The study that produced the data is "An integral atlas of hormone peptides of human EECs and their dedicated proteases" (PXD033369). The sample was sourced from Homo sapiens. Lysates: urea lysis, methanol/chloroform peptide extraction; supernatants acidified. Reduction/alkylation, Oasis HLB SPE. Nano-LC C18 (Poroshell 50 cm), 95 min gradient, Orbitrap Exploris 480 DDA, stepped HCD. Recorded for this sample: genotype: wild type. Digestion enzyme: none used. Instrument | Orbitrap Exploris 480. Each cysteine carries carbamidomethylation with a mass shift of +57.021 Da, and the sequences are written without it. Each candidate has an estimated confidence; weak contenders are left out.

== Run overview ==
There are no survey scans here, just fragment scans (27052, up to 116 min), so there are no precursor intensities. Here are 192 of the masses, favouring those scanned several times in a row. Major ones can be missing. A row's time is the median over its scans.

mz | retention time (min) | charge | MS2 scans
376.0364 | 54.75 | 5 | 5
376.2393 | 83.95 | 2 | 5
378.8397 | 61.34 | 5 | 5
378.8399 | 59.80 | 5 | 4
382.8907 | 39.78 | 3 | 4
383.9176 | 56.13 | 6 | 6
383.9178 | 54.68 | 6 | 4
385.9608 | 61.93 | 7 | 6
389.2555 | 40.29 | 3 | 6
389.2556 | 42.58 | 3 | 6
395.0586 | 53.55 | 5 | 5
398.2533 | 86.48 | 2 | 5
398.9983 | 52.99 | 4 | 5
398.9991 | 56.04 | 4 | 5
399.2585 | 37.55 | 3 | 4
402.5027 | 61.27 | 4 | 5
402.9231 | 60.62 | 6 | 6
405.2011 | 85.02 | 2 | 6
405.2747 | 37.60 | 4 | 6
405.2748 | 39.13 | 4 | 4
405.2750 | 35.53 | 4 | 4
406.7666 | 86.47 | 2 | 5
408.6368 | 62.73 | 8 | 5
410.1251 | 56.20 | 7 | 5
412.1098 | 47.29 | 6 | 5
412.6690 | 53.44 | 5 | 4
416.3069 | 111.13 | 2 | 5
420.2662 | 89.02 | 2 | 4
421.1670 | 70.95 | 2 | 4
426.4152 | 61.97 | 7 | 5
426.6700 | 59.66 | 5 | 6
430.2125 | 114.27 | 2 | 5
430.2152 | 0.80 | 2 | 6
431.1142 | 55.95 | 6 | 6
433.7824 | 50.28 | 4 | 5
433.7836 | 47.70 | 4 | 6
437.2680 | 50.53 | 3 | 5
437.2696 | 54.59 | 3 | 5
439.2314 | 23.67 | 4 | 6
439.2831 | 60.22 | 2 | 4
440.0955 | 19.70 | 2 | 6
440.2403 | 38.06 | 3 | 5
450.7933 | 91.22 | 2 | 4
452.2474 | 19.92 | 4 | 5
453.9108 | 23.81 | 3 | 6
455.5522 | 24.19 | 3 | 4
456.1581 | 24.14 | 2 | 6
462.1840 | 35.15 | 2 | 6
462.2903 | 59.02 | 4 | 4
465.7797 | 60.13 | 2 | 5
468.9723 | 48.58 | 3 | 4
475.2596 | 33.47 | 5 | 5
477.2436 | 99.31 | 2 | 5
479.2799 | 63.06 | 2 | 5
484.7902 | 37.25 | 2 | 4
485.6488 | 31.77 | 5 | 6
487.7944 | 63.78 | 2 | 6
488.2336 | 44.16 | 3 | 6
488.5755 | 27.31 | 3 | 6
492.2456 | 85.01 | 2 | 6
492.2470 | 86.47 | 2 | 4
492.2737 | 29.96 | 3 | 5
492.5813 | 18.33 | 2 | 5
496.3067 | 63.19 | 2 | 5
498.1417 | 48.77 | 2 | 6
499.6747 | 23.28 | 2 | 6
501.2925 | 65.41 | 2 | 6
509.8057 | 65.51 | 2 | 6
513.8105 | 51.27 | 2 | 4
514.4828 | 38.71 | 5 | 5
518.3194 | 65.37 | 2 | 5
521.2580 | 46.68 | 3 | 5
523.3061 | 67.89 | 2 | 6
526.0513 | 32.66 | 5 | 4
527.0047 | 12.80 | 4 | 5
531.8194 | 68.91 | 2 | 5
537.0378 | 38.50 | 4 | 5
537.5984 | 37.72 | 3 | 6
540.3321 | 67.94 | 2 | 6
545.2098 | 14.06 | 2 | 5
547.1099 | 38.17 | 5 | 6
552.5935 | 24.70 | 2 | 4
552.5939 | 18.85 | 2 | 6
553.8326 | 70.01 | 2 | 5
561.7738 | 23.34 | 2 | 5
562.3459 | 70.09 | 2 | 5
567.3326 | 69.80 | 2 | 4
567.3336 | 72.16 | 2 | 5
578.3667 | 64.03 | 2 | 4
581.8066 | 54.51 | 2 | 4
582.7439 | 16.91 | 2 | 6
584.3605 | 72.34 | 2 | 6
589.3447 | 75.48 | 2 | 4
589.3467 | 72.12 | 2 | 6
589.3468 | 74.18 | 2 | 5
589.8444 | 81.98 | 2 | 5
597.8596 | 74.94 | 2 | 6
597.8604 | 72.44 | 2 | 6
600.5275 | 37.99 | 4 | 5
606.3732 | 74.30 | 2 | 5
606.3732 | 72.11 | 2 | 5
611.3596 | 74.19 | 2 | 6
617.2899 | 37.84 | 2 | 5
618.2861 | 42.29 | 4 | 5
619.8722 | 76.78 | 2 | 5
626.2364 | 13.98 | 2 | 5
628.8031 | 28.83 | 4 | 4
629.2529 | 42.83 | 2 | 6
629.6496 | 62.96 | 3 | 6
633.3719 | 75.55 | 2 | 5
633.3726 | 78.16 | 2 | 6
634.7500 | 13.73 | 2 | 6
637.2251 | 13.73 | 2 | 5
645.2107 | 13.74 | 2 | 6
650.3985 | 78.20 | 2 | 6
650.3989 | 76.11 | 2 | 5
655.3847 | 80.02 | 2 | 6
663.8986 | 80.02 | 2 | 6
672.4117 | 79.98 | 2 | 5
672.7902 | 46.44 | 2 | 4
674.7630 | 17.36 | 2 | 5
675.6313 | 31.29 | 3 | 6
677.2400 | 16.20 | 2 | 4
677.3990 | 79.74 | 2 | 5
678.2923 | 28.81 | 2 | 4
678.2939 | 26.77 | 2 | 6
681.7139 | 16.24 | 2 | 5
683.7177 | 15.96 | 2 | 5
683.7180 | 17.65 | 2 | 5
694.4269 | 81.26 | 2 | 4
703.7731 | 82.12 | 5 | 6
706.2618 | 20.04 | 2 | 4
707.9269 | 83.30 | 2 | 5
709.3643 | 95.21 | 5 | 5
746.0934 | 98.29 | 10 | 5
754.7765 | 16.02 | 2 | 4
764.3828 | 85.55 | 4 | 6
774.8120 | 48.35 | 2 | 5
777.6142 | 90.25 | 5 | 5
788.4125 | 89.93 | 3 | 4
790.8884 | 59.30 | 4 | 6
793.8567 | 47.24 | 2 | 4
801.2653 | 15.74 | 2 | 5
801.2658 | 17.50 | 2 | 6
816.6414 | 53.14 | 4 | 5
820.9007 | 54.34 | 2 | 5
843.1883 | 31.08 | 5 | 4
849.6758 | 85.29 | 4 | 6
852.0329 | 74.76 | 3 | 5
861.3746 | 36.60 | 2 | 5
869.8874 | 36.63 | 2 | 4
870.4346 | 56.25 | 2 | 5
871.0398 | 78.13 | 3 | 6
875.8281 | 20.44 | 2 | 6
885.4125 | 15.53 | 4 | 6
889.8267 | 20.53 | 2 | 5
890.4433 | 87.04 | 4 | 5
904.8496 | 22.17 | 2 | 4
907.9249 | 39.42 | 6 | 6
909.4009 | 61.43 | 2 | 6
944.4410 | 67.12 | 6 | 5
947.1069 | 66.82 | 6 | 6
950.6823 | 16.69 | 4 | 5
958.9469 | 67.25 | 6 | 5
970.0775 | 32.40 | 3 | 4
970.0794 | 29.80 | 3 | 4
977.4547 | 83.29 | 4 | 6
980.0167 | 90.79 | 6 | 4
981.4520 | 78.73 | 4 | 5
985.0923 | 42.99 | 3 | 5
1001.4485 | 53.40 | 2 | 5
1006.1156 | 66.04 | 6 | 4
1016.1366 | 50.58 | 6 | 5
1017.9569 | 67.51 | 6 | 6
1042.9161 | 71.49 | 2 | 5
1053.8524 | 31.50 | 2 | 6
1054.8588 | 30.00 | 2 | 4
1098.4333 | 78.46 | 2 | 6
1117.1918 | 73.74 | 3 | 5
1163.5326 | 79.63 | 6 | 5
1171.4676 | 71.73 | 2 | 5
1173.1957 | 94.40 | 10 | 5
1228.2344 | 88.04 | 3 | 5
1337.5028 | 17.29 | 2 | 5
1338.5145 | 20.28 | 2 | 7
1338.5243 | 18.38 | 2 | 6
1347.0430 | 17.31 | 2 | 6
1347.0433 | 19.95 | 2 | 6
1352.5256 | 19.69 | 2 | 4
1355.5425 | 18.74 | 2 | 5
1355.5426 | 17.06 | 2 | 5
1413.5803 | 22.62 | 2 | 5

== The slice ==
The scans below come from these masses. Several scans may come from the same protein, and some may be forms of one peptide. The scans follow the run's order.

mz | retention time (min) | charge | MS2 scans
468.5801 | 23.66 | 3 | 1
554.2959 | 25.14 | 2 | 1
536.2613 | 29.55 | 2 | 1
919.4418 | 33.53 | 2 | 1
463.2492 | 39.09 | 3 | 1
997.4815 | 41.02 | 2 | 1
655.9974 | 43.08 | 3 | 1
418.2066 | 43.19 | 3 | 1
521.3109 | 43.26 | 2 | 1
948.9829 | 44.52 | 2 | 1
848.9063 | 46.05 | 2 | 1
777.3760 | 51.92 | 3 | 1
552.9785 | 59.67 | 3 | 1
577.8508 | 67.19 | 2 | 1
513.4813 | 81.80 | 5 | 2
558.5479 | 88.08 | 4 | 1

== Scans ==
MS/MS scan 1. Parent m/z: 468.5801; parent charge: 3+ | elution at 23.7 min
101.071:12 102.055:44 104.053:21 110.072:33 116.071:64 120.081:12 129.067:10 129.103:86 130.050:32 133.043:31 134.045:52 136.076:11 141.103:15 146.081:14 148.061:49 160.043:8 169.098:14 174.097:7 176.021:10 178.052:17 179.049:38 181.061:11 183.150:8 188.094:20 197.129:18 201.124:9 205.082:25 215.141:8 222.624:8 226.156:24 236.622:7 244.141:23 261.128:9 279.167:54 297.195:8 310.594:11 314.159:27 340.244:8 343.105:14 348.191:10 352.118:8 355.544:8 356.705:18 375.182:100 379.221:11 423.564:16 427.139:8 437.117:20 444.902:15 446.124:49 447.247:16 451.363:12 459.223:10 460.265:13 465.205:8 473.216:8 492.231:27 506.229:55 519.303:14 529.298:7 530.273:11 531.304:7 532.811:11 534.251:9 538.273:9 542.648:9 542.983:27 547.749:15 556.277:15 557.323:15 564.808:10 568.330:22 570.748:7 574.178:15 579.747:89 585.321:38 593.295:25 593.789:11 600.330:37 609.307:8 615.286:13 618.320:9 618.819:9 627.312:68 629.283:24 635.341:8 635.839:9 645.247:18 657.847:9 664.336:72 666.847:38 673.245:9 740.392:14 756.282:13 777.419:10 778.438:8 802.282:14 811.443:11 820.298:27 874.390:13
Possible sequences:
#1 APKSQDLAKIM[Oxidation]AD (99%)
From: Keratin, type I cytoskeletal 18 (KRT18, P05783) (or a close relative)
Ion assignments:
101.071,Q immonium
104.053,M immonium
134.045,y1
141.103,a2
169.098,b2
205.082,y2
297.195,b3
314.159,b6^2+
352.118,y3
444.902,y12^3+
447.247,precursor-CH4SO^3+
459.223,int KSQD
465.205,y4
529.298,y5-CH4SO
556.277,int PKSQD
593.295,y5
600.330,b11^2+
609.307,b6-H2O
618.320,y11^2+
618.819,y11^2+ isotope
627.312,b6
657.847,y12-H2O^2+
664.336,y6
666.847,y12^2+
740.392,b7
777.419,y7

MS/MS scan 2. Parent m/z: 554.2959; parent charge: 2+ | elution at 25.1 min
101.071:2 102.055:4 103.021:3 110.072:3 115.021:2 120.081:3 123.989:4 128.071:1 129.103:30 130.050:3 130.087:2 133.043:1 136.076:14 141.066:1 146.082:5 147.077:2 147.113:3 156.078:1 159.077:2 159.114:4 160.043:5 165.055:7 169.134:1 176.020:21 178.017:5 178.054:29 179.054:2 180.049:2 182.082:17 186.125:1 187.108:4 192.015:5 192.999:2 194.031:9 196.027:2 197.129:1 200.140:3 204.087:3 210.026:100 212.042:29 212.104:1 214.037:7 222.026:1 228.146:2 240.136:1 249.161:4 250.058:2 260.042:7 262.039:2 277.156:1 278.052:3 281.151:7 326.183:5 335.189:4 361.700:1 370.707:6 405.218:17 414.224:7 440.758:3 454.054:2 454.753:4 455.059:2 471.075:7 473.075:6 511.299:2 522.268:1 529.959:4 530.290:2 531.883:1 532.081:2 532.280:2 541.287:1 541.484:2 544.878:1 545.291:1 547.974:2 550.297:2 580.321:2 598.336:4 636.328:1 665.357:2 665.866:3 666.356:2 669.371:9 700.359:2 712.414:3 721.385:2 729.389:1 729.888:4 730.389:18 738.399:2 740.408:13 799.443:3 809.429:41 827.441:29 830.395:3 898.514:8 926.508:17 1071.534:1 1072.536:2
Possible sequences:
#1 ARPVSSAASVY (99%)
From: Keratin, type I cytoskeletal 18 (KRT18, P05783) (or a close relative)
Ion assignments:
136.076,Y immonium
182.082,y1
228.146,b2
281.151,y2
326.183,b7-H2O^2+
335.189,b7^2+
361.700,b8-H2O^2+
370.707,b8^2+
405.218,b9-H2O^2+
414.224,b9^2+
454.753,b10-H2O^2+
511.299,b5
545.291,precursor-H2O^2+
580.321,b6-H2O
598.336,b6
669.371,b7
712.414,a8
740.408,b8
799.443,a9
809.429,b9-H2O
827.441,b9
898.514,a10
926.508,b10

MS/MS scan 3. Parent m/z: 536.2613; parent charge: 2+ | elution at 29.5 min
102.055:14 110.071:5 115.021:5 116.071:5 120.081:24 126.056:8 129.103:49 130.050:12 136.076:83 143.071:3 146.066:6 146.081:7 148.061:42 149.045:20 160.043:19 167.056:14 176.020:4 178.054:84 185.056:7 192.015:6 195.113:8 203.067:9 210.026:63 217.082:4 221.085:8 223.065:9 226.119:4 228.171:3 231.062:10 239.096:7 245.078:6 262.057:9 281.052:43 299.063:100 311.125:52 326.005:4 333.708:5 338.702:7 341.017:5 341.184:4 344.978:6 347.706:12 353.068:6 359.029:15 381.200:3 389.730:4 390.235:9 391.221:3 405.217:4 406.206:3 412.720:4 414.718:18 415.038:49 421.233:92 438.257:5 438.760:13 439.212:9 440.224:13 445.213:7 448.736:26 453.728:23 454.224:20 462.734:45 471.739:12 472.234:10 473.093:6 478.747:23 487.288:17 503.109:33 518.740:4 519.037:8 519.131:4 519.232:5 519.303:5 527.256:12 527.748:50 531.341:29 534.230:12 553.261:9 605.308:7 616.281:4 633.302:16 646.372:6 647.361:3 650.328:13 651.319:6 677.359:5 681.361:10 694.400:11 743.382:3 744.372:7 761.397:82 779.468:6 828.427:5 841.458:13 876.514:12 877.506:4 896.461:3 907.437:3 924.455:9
Possible sequences:
#1 DDFRVKYE (99%)
From: Keratin, type I cytoskeletal 18 (KRT18, P05783) (or a close relative)
Ion assignments:
102.055,E immonium
120.081,F immonium
130.050,y1-H2O
136.076,Y immonium
148.061,y1
203.067,a2
228.171,int VK
231.062,b2
311.125,y2
381.200,b6^2+
412.720,y6-NH3^2+
421.233,y6^2+
453.728,b7-H2O^2+
454.224,b7-NH3^2+
462.734,b7^2+
478.747,y7^2+
527.256,precursor-H2O^2+
527.748,precursor-NH3^2+
531.341,int FRVK
534.230,b4
605.308,a5
633.302,b5
677.359,y5-NH3
743.382,b6-H2O
744.372,b6-NH3
761.397,b6
841.458,y6
896.461,a7
907.437,b7-NH3
924.455,b7

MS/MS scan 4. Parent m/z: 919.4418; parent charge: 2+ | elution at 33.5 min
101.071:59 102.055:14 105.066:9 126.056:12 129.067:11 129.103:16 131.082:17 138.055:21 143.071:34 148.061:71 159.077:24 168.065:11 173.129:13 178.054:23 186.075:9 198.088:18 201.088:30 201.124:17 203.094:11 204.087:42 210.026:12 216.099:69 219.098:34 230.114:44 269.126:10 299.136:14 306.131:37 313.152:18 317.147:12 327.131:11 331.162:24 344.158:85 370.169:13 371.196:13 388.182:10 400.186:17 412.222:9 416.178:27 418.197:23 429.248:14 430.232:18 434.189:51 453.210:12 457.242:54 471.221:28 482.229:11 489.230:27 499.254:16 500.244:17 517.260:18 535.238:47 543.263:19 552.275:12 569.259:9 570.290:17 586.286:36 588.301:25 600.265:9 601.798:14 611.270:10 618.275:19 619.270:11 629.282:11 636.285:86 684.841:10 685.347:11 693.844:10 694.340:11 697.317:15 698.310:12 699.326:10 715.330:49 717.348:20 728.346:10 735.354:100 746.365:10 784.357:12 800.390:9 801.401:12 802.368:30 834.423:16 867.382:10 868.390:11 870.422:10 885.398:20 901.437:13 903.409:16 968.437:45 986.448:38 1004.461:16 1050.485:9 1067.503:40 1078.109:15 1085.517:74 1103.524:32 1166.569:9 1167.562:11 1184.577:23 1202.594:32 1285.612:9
Possible sequences:
#1 SQQIEESTTVVTTQSAE (99%)
From: Keratin, type I cytoskeletal 18 (KRT18, P05783) (or a close relative)
Ion assignments:
101.071,Q immonium
102.055,E immonium
131.082,int SA-CO
148.061,y1
159.077,int SA
173.129,int TV-CO
198.088,b2-H2O
201.088,y2-H2O
201.124,int TV
216.099,b2
219.098,y2
230.114,int TQ
299.136,int TQS-H2O
306.131,y3
313.152,int TTQ-H2O
317.147,int TQS
327.131,b3-NH3
331.162,int TTQ
344.158,b3
371.196,int QIE
388.182,int TQSA
416.178,y4-H2O
418.197,int TTQS
429.248,a4
430.232,int VTTQ
434.189,y4
457.242,b4
499.254,int QQIE
535.238,y5
569.259,b5-NH3
586.286,b5
618.275,y6-H2O
636.285,y6
697.317,b6-H2O
715.330,b6
717.348,y7-H2O
735.354,y7
784.357,b7-H2O
802.368,b7
834.423,y8
885.398,b8-H2O
903.409,b8
986.448,b9-H2O
1004.461,b9
1085.517,b10-H2O
1103.524,b10
1184.577,b11-H2O
1202.594,b11

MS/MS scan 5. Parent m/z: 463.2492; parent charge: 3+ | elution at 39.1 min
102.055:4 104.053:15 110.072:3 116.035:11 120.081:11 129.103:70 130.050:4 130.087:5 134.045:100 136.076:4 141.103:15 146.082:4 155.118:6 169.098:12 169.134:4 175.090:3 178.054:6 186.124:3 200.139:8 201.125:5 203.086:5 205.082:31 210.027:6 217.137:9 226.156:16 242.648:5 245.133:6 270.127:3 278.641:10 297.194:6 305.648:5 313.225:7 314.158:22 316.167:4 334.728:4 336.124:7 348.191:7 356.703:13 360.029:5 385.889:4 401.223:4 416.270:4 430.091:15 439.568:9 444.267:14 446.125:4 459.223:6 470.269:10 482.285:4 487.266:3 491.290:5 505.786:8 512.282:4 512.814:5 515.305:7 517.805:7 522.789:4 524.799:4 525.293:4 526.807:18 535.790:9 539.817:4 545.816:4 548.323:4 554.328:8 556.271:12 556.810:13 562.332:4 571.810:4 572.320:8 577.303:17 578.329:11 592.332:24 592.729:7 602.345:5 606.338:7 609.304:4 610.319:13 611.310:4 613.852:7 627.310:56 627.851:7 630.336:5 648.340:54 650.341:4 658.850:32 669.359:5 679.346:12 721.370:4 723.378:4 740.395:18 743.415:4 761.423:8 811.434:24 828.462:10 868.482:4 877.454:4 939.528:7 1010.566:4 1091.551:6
Compared with scan 1, this peptide measures about 15.99 Da lighter. The peaks in common include that scan's b2, b3, b6, b6^2+, b7, y1 and y2. Moved by the same mass, divided by the ion's charge: that scan's b11^2+ to 592.332, y3 to 336.124, y5 to 577.303, y6 to 648.340, y7 to 761.423.
Possible sequences:
#1 APKSQDLAKIMAD (99%)
From: Keratin, type I cytoskeletal 18 (KRT18, P05783) (or a close relative)
Ion assignments:
104.053,M immonium
116.035,y1-H2O
134.045,y1
141.103,a2
169.098,b2
175.090,int MA-CO
200.139,int AK
203.086,int MA
205.082,y2
217.137,int IM-CO
226.156,int PK
245.133,int IM
297.194,b3
305.648,b6-NH3^2+
313.225,int LAK
314.158,b6^2+
336.124,y3
439.568,y12^3+
444.267,int AKIM
459.223,int KSQD
470.269,b9^2+
512.282,b5
517.805,b10-H2O^2+
526.807,b10^2+
556.271,int PKSQD
577.303,y5
592.332,b11^2+
609.304,b6-H2O
610.319,y11^2+
627.310,b6
627.851,b12^2+
630.336,y6-H2O
648.340,y6
650.341,y12-NH3^2+
658.850,y12^2+
669.359,int PKSQDL
723.378,b7-NH3
740.395,b7
743.415,y7-H2O
761.423,y7
811.434,b8
939.528,b9
1091.551,y10

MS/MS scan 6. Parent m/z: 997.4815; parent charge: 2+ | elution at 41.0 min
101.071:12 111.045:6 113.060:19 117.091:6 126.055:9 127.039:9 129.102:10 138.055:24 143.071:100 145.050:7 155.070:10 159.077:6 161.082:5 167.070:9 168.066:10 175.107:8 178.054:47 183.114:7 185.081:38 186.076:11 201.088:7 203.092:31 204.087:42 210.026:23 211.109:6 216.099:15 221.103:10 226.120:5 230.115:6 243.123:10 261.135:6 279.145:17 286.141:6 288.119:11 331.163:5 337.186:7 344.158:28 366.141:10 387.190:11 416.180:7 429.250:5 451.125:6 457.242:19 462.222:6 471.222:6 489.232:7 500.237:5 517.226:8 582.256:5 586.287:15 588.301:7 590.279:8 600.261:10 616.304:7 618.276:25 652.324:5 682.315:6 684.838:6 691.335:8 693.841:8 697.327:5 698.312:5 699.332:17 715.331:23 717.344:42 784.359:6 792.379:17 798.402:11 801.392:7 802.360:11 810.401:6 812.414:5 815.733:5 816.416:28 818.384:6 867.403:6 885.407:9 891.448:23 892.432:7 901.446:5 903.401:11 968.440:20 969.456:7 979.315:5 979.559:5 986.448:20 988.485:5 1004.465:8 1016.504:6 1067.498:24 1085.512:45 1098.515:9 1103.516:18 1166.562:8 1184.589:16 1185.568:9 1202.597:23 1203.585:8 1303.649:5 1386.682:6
Compared with scan 4, the neutral mass is about 156.08 Da heavier. Recurring here: that scan's b4, b5, b6, b7, b8, b9, b10 and b11. Shifted by that mass: scan 4's y3 to 462.222 (y5 here), y4 to 590.279 (y6 here), y6 to 792.379 (y8 here), y7 to 891.448 (y9 here).
Possible sequences:
#1 SQQIEESTTVVTTQSAEVG (99%)
From: Keratin, type I cytoskeletal 18 (KRT18, P05783) (or a close relative)
Ion assignments:
101.071,Q immonium
175.107,y2
216.099,b2
286.141,y3-H2O
288.119,int SAE
331.163,int TTQ
344.158,b3
387.190,int SAEV
416.180,int QSAE
429.250,a4
457.242,b4
462.222,y5
500.237,int QIEE
586.287,b5
590.279,y6
691.335,y7
697.327,b6-H2O
698.312,b6-NH3
715.331,b6
784.359,b7-H2O
792.379,y8
802.360,b7
885.407,b8-H2O
891.448,y9
903.401,b8
986.448,b9-H2O
988.485,precursor-H2O^2+
1004.465,b9
1085.512,b10-H2O
1103.516,b10
1184.589,b11-H2O
1185.568,b11-NH3
1202.597,b11
1303.649,b12
1386.682,b13-H2O

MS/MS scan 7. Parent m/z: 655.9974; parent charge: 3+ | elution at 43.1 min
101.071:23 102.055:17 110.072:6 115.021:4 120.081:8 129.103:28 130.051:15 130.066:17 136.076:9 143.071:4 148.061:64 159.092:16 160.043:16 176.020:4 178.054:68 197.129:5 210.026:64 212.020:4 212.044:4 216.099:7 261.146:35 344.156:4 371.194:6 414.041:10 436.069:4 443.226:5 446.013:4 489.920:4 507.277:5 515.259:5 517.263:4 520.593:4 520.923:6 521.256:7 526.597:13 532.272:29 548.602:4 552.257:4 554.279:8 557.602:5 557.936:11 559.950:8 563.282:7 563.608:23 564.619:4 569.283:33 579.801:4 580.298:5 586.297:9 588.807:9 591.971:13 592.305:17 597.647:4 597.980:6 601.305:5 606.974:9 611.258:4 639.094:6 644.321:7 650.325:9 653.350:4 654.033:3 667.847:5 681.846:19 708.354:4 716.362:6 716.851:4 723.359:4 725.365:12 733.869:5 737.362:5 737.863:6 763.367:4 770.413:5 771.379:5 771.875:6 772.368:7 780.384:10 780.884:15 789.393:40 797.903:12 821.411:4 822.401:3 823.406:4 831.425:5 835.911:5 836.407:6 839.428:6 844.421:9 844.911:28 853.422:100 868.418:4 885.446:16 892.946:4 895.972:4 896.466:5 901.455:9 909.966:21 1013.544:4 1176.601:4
Possible sequences:
#1 KNREELDKYWSQQIE (99%)
From: Keratin, type I cytoskeletal 18 (KRT18, P05783) (or a close relative)
Ion assignments:
101.071,Q immonium
102.055,E immonium
130.051,y1-H2O
136.076,Y immonium
148.061,y1
159.092,W immonium
216.099,int SQ
261.146,y2
344.156,int SQQ
371.194,y3-H2O
443.226,b7^2+
507.277,b8^2+
517.263,y4
532.272,y8-H2O^2+
579.801,b9-H2O^2+
580.298,b9-NH3^2+
588.807,b9^2+
650.325,precursor-NH3^3+
681.846,b10^2+
716.362,b11-H2O^2+
716.851,b11-NH3^2+
725.365,b11^2+
770.413,b6
772.368,y6-H2O
780.384,b12-H2O^2+
780.884,b12-NH3^2+
789.393,b12^2+
844.421,b13-H2O^2+
844.911,b13-NH3^2+
853.422,b13^2+
868.418,b7-NH3
885.446,b7
901.455,b14-NH3^2+
909.966,b14^2+
1013.544,b8
1176.601,b9

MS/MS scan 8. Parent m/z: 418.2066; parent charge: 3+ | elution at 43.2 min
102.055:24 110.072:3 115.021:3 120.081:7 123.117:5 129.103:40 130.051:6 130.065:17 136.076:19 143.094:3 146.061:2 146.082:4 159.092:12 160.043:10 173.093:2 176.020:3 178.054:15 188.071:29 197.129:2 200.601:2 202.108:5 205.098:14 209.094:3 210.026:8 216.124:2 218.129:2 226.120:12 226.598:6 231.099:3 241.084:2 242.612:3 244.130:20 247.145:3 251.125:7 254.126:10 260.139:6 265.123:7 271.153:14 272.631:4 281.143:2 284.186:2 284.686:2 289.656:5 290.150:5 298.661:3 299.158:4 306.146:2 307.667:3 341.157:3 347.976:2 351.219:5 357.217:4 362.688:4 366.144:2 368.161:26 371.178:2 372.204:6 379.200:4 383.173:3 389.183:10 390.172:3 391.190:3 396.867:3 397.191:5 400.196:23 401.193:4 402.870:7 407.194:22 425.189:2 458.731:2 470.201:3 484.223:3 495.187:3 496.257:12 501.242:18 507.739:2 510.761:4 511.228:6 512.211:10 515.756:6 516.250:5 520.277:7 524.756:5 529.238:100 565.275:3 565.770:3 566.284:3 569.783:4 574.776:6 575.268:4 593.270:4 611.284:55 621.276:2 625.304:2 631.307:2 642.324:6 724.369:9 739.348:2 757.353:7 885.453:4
Possible sequences:
#1 NREELDKYW (99%)
From: Keratin, type I cytoskeletal 18 (KRT18, P05783) (or a close relative)
Ion assignments:
102.055,E immonium
136.076,Y immonium
159.092,W immonium
200.601,b3^2+
205.098,y1
244.130,int DK
254.126,b2-NH3
265.123,b4^2+
271.153,b2
306.146,y4^2+
357.217,int LDK
362.688,y5^2+
368.161,y2
372.204,a3
383.173,b3-NH3
400.196,b3
407.194,int DKY
496.257,y3
501.242,a4
511.228,b4-H2O
512.211,b4-NH3
515.756,b8-H2O^2+
516.250,b8-NH3^2+
520.277,int LDKY
524.756,b8^2+
529.238,b4
569.783,y8^2+
593.270,y4-H2O
611.284,y4
642.324,b5
724.369,y5
757.353,b6
885.453,b7

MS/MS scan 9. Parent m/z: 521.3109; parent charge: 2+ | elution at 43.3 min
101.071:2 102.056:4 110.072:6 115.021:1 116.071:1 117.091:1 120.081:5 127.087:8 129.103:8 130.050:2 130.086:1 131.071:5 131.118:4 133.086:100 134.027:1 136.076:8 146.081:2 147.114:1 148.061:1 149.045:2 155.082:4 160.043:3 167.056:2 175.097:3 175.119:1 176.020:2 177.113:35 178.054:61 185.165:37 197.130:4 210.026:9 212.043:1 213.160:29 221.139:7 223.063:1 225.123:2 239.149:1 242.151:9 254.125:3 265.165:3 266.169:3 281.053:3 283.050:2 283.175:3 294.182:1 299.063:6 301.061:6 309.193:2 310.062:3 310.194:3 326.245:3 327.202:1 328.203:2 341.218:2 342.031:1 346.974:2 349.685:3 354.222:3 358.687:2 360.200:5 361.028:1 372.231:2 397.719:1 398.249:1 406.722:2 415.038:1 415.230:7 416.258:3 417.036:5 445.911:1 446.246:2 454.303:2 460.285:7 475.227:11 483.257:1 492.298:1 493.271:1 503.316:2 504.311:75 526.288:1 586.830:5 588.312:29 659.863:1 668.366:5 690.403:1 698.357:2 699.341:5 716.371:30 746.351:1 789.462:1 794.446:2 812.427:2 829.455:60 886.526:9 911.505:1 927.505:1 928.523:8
Possible sequences:
#1 IVLQIDNAR (99%)
From: Keratin, type I cytoskeletal 18 (KRT18, P05783) (or a close relative)
Ion assignments:
101.071,Q immonium
175.119,y1
185.165,a2
213.160,b2
326.245,b3
341.218,int VLQ
349.685,y6-H2O^2+
358.687,y6^2+
360.200,y3
406.722,y7-NH3^2+
415.230,y7^2+
454.303,b4
475.227,y4
588.312,y5
698.357,y6-H2O
699.341,y6-NH3
716.371,y6
812.427,y7-NH3
829.455,y7
911.505,y8-NH3
928.523,y8

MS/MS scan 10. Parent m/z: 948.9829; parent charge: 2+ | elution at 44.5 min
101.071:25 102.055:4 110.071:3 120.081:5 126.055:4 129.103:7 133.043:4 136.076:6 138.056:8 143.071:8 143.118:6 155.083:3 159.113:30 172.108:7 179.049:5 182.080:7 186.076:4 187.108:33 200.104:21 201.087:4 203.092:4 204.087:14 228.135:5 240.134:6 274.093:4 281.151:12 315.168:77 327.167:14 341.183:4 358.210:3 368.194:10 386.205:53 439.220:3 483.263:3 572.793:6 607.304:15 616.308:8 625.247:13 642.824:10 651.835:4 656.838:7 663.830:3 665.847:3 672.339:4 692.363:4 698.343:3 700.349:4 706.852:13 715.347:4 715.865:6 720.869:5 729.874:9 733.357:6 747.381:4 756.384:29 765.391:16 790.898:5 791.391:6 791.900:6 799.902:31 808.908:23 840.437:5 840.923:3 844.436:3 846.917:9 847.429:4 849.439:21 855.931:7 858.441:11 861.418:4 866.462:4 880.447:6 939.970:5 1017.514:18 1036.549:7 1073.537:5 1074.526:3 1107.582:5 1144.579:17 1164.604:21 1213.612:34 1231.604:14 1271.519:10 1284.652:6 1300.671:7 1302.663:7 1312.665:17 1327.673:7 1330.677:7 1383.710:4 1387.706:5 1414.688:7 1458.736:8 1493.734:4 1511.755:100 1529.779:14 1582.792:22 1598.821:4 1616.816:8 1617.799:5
Relative to scan 2, the neutral mass is about 789.37 Da heavier. The peaks in common include that scan's y1 and y2. Moved by the same mass, divided by the ion's charge: scan 2's b2 to 1017.514 (b10 here), b5 to 1300.671 (b13 here), b6 to 1387.706 (b14 here), b7 to 1458.736 (b15 here), b7^2+ to 729.874 (b15^2+ here).
Possible sequences:
#1 SVQAPSYGARPVSSAASVY (99%)
From: Keratin, type I cytoskeletal 18 (KRT18, P05783) (or a close relative)
Ion assignments:
101.071,Q immonium
136.076,Y immonium
159.113,a2
172.108,int QA-CO
182.080,y1
187.108,b2
200.104,int QA
228.135,int VQ
281.151,y2
315.168,b3
358.210,a4
368.194,b4-H2O
386.205,b4
439.220,y4
483.263,b5
715.347,b7-H2O
720.869,b15-H2O^2+
729.874,b15^2+
733.357,b7
747.381,y15-H2O^2+
756.384,y15^2+
765.391,b16^2+
791.900,y16^2+
799.902,b17-H2O^2+
808.908,b17^2+
846.917,y17-H2O^2+
849.439,b18-H2O^2+
855.931,y17^2+
858.441,b18^2+
861.418,b9
880.447,y9
939.970,precursor-H2O^2+
1017.514,b10
1036.549,y10
1107.582,y11
1164.604,y12
1300.671,b13
1327.673,y13
1387.706,b14
1414.688,y14
1458.736,b15
1493.734,y15-H2O
1511.755,y15
1529.779,b16
1582.792,y16
1616.816,b17

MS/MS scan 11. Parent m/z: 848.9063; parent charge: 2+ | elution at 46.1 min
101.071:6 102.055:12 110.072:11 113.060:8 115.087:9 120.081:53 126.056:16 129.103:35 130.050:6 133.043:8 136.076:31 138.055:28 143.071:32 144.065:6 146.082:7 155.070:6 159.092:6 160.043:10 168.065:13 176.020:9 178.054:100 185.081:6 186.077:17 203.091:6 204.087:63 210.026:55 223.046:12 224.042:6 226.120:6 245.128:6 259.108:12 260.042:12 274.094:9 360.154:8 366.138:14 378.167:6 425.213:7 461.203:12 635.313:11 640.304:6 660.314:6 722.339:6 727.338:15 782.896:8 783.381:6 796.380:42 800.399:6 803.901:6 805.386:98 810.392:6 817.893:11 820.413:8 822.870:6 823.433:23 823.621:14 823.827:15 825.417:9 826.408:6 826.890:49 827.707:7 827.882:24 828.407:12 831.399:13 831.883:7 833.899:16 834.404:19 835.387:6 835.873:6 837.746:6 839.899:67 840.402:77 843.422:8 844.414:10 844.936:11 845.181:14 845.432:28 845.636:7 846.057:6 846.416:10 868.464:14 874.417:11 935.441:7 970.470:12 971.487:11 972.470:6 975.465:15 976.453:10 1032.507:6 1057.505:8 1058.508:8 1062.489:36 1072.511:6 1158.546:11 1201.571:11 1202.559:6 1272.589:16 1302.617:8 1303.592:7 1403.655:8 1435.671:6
Possible sequences:
#1 [Acetyl]-SFTTRSTFSTNYRS (99%)
From: Keratin, type I cytoskeletal 18 (KRT18, P05783) (or a close relative)
Ion assignments:
102.055,a1
120.081,F immonium
130.050,b1
136.076,Y immonium
245.128,y2-NH3
259.108,b2-H2O
360.154,b3-H2O
378.167,b3
425.213,y3
461.203,b4-H2O
635.313,b5
640.304,y5
660.314,y11^2+
722.339,b6
727.338,y6
796.380,b13^2+
805.386,b7-H2O
839.899,precursor-H2O^2+
840.402,precursor-NH3^2+
874.417,y7
970.470,b8
975.465,y8
1057.505,b9
1058.508,b9 isotope
1062.489,y9
1158.546,b10
1201.571,y10-NH3
1272.589,b11
1302.617,y11-NH3
1403.655,y12-NH3
1435.671,b12

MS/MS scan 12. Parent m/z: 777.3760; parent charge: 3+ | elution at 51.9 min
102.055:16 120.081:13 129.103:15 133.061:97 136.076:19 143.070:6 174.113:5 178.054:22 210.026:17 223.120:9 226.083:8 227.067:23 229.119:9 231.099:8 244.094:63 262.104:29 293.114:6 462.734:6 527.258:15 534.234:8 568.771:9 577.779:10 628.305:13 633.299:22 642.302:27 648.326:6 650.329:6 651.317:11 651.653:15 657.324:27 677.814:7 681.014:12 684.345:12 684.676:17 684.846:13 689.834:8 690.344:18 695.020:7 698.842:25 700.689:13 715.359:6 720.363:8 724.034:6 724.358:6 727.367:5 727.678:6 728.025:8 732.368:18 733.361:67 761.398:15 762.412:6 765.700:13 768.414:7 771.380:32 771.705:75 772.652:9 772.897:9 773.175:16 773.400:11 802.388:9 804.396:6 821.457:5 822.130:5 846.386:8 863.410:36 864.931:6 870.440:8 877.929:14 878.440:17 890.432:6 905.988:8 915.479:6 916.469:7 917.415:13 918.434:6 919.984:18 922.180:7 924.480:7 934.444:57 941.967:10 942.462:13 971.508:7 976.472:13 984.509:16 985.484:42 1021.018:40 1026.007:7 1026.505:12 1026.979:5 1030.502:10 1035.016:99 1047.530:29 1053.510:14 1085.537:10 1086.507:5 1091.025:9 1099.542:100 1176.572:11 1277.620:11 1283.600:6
Relative to scan 3, the neutral mass is about 1258.60 Da heavier. The peaks in common include scan 3's b4, b5, b6 and b7^2+.
Possible sequences:
#1 DDFRVKYETELAMRQSVEN (99%)
From: Keratin, type I cytoskeletal 18 (KRT18, P05783) (or a close relative)
Ion assignments:
102.055,E immonium
120.081,F immonium
133.061,y1
136.076,Y immonium
229.119,int VE
231.099,int ET
244.094,y2-H2O
262.104,y2
293.114,int YE
462.734,b7^2+
527.258,b8^2+
534.234,b4
568.771,b9-H2O^2+
577.779,b9^2+
633.299,b5
642.302,b10^2+
689.834,b11-H2O^2+
698.842,b11^2+
700.689,y17^3+
732.368,y6
761.398,b6
771.380,precursor-H2O^3+
771.705,precursor-NH3^3+
846.386,y7-NH3
863.410,y7
877.929,b14^2+
890.432,y15-NH3^2+
917.415,y8-NH3
934.444,y8
941.967,b15^2+
942.462,b15^2+ isotope
976.472,b16-H2O^2+
985.484,b16^2+
1026.007,b17-H2O^2+
1026.505,b17-NH3^2+
1030.502,y9-NH3
1035.016,b17^2+
1047.530,y9
1053.510,b8
1091.025,b18-NH3^2+
1099.542,b18^2+
1176.572,y10
1277.620,y11
1283.600,b10

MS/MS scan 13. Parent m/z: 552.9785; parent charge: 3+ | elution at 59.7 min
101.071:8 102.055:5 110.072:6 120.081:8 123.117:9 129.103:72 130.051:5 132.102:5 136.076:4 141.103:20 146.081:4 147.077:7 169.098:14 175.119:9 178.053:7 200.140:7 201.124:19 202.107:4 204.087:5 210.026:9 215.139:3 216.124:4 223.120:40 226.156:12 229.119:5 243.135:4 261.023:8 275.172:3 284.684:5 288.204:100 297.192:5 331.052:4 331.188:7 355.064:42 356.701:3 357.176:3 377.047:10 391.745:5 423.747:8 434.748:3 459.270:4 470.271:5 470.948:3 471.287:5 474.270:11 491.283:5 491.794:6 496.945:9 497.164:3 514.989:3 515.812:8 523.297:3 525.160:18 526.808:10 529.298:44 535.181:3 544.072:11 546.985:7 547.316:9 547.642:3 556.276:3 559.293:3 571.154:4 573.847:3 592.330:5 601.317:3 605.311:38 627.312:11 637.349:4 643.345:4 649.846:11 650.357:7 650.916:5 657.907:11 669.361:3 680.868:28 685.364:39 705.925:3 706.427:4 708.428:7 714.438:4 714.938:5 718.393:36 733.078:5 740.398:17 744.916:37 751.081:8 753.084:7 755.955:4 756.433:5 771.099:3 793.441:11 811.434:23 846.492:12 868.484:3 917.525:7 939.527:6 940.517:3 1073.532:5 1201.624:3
Compared with scan 5, the neutral mass is about 269.19 Da heavier. Recurring here: that scan's b3, b6, b7, b8, b9, b9^2+, b10^2+ and b11^2+. Shifted by that mass, divided by the ion's charge: scan 5's y2 to 474.270 (y4 here), y3 to 605.311 (y5 here), y5 to 846.492 (y7 here), y6 to 917.525 (y8 here), y11^2+ to 744.916 (y13^2+ here).
Possible sequences:
#1 APKSQDLAKIMADIR (99%)
From: Keratin, type I cytoskeletal 18 (KRT18, P05783) (or a close relative)
Ion assignments:
101.071,Q immonium
141.103,a2
169.098,b2
175.119,y1
200.140,int AK
201.124,int DL-CO
226.156,int PK
229.119,int DL
288.204,y2
297.192,b3
357.176,int QDL
423.747,y7^2+
459.270,y8^2+
470.271,b9^2+
474.270,y4
496.945,y13^3+
515.812,y9^2+
526.808,b10^2+
529.298,y14^3+
556.276,int PKSQD
592.330,b11^2+
605.311,y5
627.312,b6
637.349,y11^2+
669.361,int PKSQDL
680.868,y12^2+
685.364,b13^2+
718.393,y6
740.398,b7
744.916,y13^2+
793.441,y14^2+
811.434,b8
846.492,y7
917.525,y8
939.527,b9

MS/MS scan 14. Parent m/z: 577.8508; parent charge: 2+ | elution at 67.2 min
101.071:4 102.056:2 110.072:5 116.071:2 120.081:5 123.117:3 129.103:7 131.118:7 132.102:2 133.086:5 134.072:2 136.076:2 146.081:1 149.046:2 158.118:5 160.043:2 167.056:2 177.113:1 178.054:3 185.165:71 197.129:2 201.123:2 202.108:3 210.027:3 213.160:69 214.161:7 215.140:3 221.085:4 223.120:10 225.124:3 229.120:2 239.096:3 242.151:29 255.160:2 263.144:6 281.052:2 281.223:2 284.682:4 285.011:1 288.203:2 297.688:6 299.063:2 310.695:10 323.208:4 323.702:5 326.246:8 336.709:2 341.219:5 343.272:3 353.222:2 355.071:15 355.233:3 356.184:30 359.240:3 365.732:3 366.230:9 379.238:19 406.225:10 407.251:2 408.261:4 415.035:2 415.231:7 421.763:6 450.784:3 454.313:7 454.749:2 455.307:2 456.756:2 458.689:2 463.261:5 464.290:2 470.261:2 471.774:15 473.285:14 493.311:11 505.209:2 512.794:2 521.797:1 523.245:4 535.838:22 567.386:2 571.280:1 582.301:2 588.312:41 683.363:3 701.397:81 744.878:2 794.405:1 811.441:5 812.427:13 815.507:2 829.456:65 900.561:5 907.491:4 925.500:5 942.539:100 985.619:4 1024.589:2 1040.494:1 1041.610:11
Against scan 9, the neutral mass is about 113.08 Da heavier. The peaks in common include that scan's b2 and b3. Moved by the same mass: that scan's b4 to 567.386 (b5 here), y1 to 288.203 (y2 here), y3 to 473.285 (y4 here), y4 to 588.312 (y5 here), y5 to 701.397 (y6 here).
Possible sequences:
#1 IVLQIDNARL (99%)
From: Keratin, type I cytoskeletal 18 (KRT18, P05783) (or a close relative)
Ion assignments:
101.071,Q immonium
132.102,y1
185.165,a2
201.123,int ID-CO
213.160,b2
214.161,b2 isotope
229.120,int ID
242.151,int LQ
288.203,y2
326.246,b3
341.219,int VLQ
355.233,int LQI
359.240,y3
406.225,y7-H2O^2+
415.231,y7^2+
463.261,y8-NH3^2+
470.261,int LQID
471.774,y8^2+
473.285,y4
512.794,y9-NH3^2+
567.386,b5
571.280,y5-NH3
588.312,y5
701.397,y6
811.441,y7-H2O
812.427,y7-NH3
829.456,y7
942.539,y8
1024.589,y9-NH3
1041.610,y9

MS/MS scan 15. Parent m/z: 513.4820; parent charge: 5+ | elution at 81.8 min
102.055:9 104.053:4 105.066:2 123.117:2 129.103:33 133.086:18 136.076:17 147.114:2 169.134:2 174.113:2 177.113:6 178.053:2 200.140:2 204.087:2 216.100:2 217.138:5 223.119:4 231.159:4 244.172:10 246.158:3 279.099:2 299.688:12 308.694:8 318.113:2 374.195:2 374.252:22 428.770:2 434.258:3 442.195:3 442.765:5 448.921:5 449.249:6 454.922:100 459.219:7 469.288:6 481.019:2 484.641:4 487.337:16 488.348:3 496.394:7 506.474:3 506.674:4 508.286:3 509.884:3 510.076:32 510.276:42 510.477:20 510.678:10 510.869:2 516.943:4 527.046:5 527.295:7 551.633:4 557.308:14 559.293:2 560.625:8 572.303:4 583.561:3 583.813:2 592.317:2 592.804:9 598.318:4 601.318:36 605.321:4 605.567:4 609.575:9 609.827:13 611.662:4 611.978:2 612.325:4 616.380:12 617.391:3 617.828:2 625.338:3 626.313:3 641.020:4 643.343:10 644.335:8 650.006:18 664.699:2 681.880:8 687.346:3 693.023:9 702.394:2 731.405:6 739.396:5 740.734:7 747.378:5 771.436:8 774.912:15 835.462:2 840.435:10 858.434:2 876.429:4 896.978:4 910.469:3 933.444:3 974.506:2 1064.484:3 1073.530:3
Possible sequences:
#1 KSQDLAKIMADIRAQYDELARK (99%)
From: Keratin, type I cytoskeletal 18 (KRT18, P05783) (or a close relative)
Ion assignments:
102.055,E immonium
104.053,M immonium
129.103,y1-H2O
136.076,Y immonium
147.114,y1
200.140,int AK
216.100,int SQ
244.172,y4^2+
279.099,int YD
299.688,y5-H2O^2+
308.694,y5^2+
318.113,int MAD
374.252,y3
442.195,b4-NH3
442.765,b8^2+
454.922,y11^3+
459.219,b4
469.288,int IRAQ
487.337,y4
508.286,b9^2+
509.884,precursor-H2O^5+
510.076,precursor-NH3^5+
510.276,precursor-NH3^5+ isotope
510.477,precursor-NH3^5+ 2nd isotope
510.678,precursor-NH3^5+ 3rd isotope
516.943,y13^3+
557.308,b15^3+
560.625,y14^3+
572.303,b5
592.317,b11-H2O^2+
592.804,b11-NH3^2+
598.318,y15^3+
601.318,b11^2+
611.662,b16^3+
616.380,y5
625.338,y10^2+
626.313,b6-NH3
641.020,y16^3+
643.343,b6
650.006,b17^3+
664.699,y17^3+
681.880,y11^2+
693.023,b18^3+
702.394,y18^3+
731.405,y6
739.396,y12^2+
740.734,y19^3+
771.436,b7
774.912,y13^2+
835.462,b15^2+
840.435,y14^2+
896.978,y15^2+
974.506,b17^2+

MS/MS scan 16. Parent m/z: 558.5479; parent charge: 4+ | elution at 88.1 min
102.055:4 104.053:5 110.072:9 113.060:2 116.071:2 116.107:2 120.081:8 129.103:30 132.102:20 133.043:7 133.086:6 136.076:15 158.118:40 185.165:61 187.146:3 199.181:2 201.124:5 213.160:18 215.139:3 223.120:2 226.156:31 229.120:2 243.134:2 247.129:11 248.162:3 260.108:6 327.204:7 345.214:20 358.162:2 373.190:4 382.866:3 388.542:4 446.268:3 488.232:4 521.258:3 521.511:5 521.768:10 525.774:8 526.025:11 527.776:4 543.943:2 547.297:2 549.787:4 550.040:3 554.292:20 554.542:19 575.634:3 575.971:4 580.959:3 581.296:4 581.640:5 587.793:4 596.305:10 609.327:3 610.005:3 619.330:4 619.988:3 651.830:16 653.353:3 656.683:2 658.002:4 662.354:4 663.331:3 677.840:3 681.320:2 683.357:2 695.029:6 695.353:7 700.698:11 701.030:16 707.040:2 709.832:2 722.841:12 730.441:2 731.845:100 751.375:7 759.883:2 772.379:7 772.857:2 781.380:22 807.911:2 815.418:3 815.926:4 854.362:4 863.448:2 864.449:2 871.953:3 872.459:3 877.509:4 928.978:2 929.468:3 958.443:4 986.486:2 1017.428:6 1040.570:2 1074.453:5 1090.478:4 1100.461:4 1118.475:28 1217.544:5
Possible sequences:
#1 KGPQVRDWSHYFKIIEDL (99%)
From: Keratin, type I cytoskeletal 18 (KRT18, P05783) (or a close relative)
Ion assignments:
102.055,E immonium
110.072,H immonium
120.081,F immonium
132.102,y1
133.086,b3-H2O^2+
136.076,Y immonium
229.120,y2-H2O
247.129,y2
358.162,y3-H2O
527.776,b9^2+
543.943,b13^3+
554.292,precursor-NH3^4+
554.542,precursor-NH3^4+ isotope
581.640,b14^3+
587.793,b10-NH3^2+
596.305,b10^2+
619.330,b15^3+
662.354,b16^3+
677.840,b11^2+
700.698,b17^3+
701.030,b17^3+ isotope
730.441,y6
751.375,b12^2+
815.418,b13^2+
815.926,b13^2+ isotope
863.448,b14-NH3^2+
871.953,b14^2+
872.459,b14^2+ isotope
877.509,y7
1040.570,y8

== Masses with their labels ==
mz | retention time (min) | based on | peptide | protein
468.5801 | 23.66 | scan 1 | APKSQDLAKIM[Oxidation]AD | KRT18 (or a close relative)
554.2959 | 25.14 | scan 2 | ARPVSSAASVY | KRT18 (or a close relative)
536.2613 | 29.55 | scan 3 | DDFRVKYE | KRT18 (or a close relative)
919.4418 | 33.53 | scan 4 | SQQIEESTTVVTTQSAE | KRT18 (or a close relative)
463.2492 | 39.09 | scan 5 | APKSQDLAKIMAD | KRT18 (or a close relative)
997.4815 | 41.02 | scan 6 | SQQIEESTTVVTTQSAEVG | KRT18 (or a close relative)
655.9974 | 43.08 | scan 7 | KNREELDKYWSQQIE | KRT18 (or a close relative)
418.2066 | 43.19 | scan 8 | NREELDKYW | KRT18 (or a close relative)
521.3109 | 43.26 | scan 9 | IVLQIDNAR | KRT18 (or a close relative)
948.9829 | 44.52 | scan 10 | SVQAPSYGARPVSSAASVY | KRT18 (or a close relative)
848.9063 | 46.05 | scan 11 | [Acetyl]-SFTTRSTFSTNYRS | KRT18 (or a close relative)
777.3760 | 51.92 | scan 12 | DDFRVKYETELAMRQSVEN | KRT18 (or a close relative)
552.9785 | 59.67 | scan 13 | APKSQDLAKIMADIR | KRT18 (or a close relative)
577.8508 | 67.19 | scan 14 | IVLQIDNARL | KRT18 (or a close relative)
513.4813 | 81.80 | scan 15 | KSQDLAKIMADIRAQYDELARK | KRT18 (or a close relative)
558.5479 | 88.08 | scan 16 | KGPQVRDWSHYFKIIEDL | KRT18 (or a close relative)

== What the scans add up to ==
- Scans 1, 2, 3, 4, 5, 6, 7, 8, 9, 10, 11, 12, 13, 14, 15 and 16: 15 peptides of Keratin, type I cytoskeletal 18 (KRT18, P05783). These scans cover residues 2-15, 18-36, 119-136, 150-159, 162-180 and 239-290 of its 430 residues. 2 of the peptides could also come from a close relative.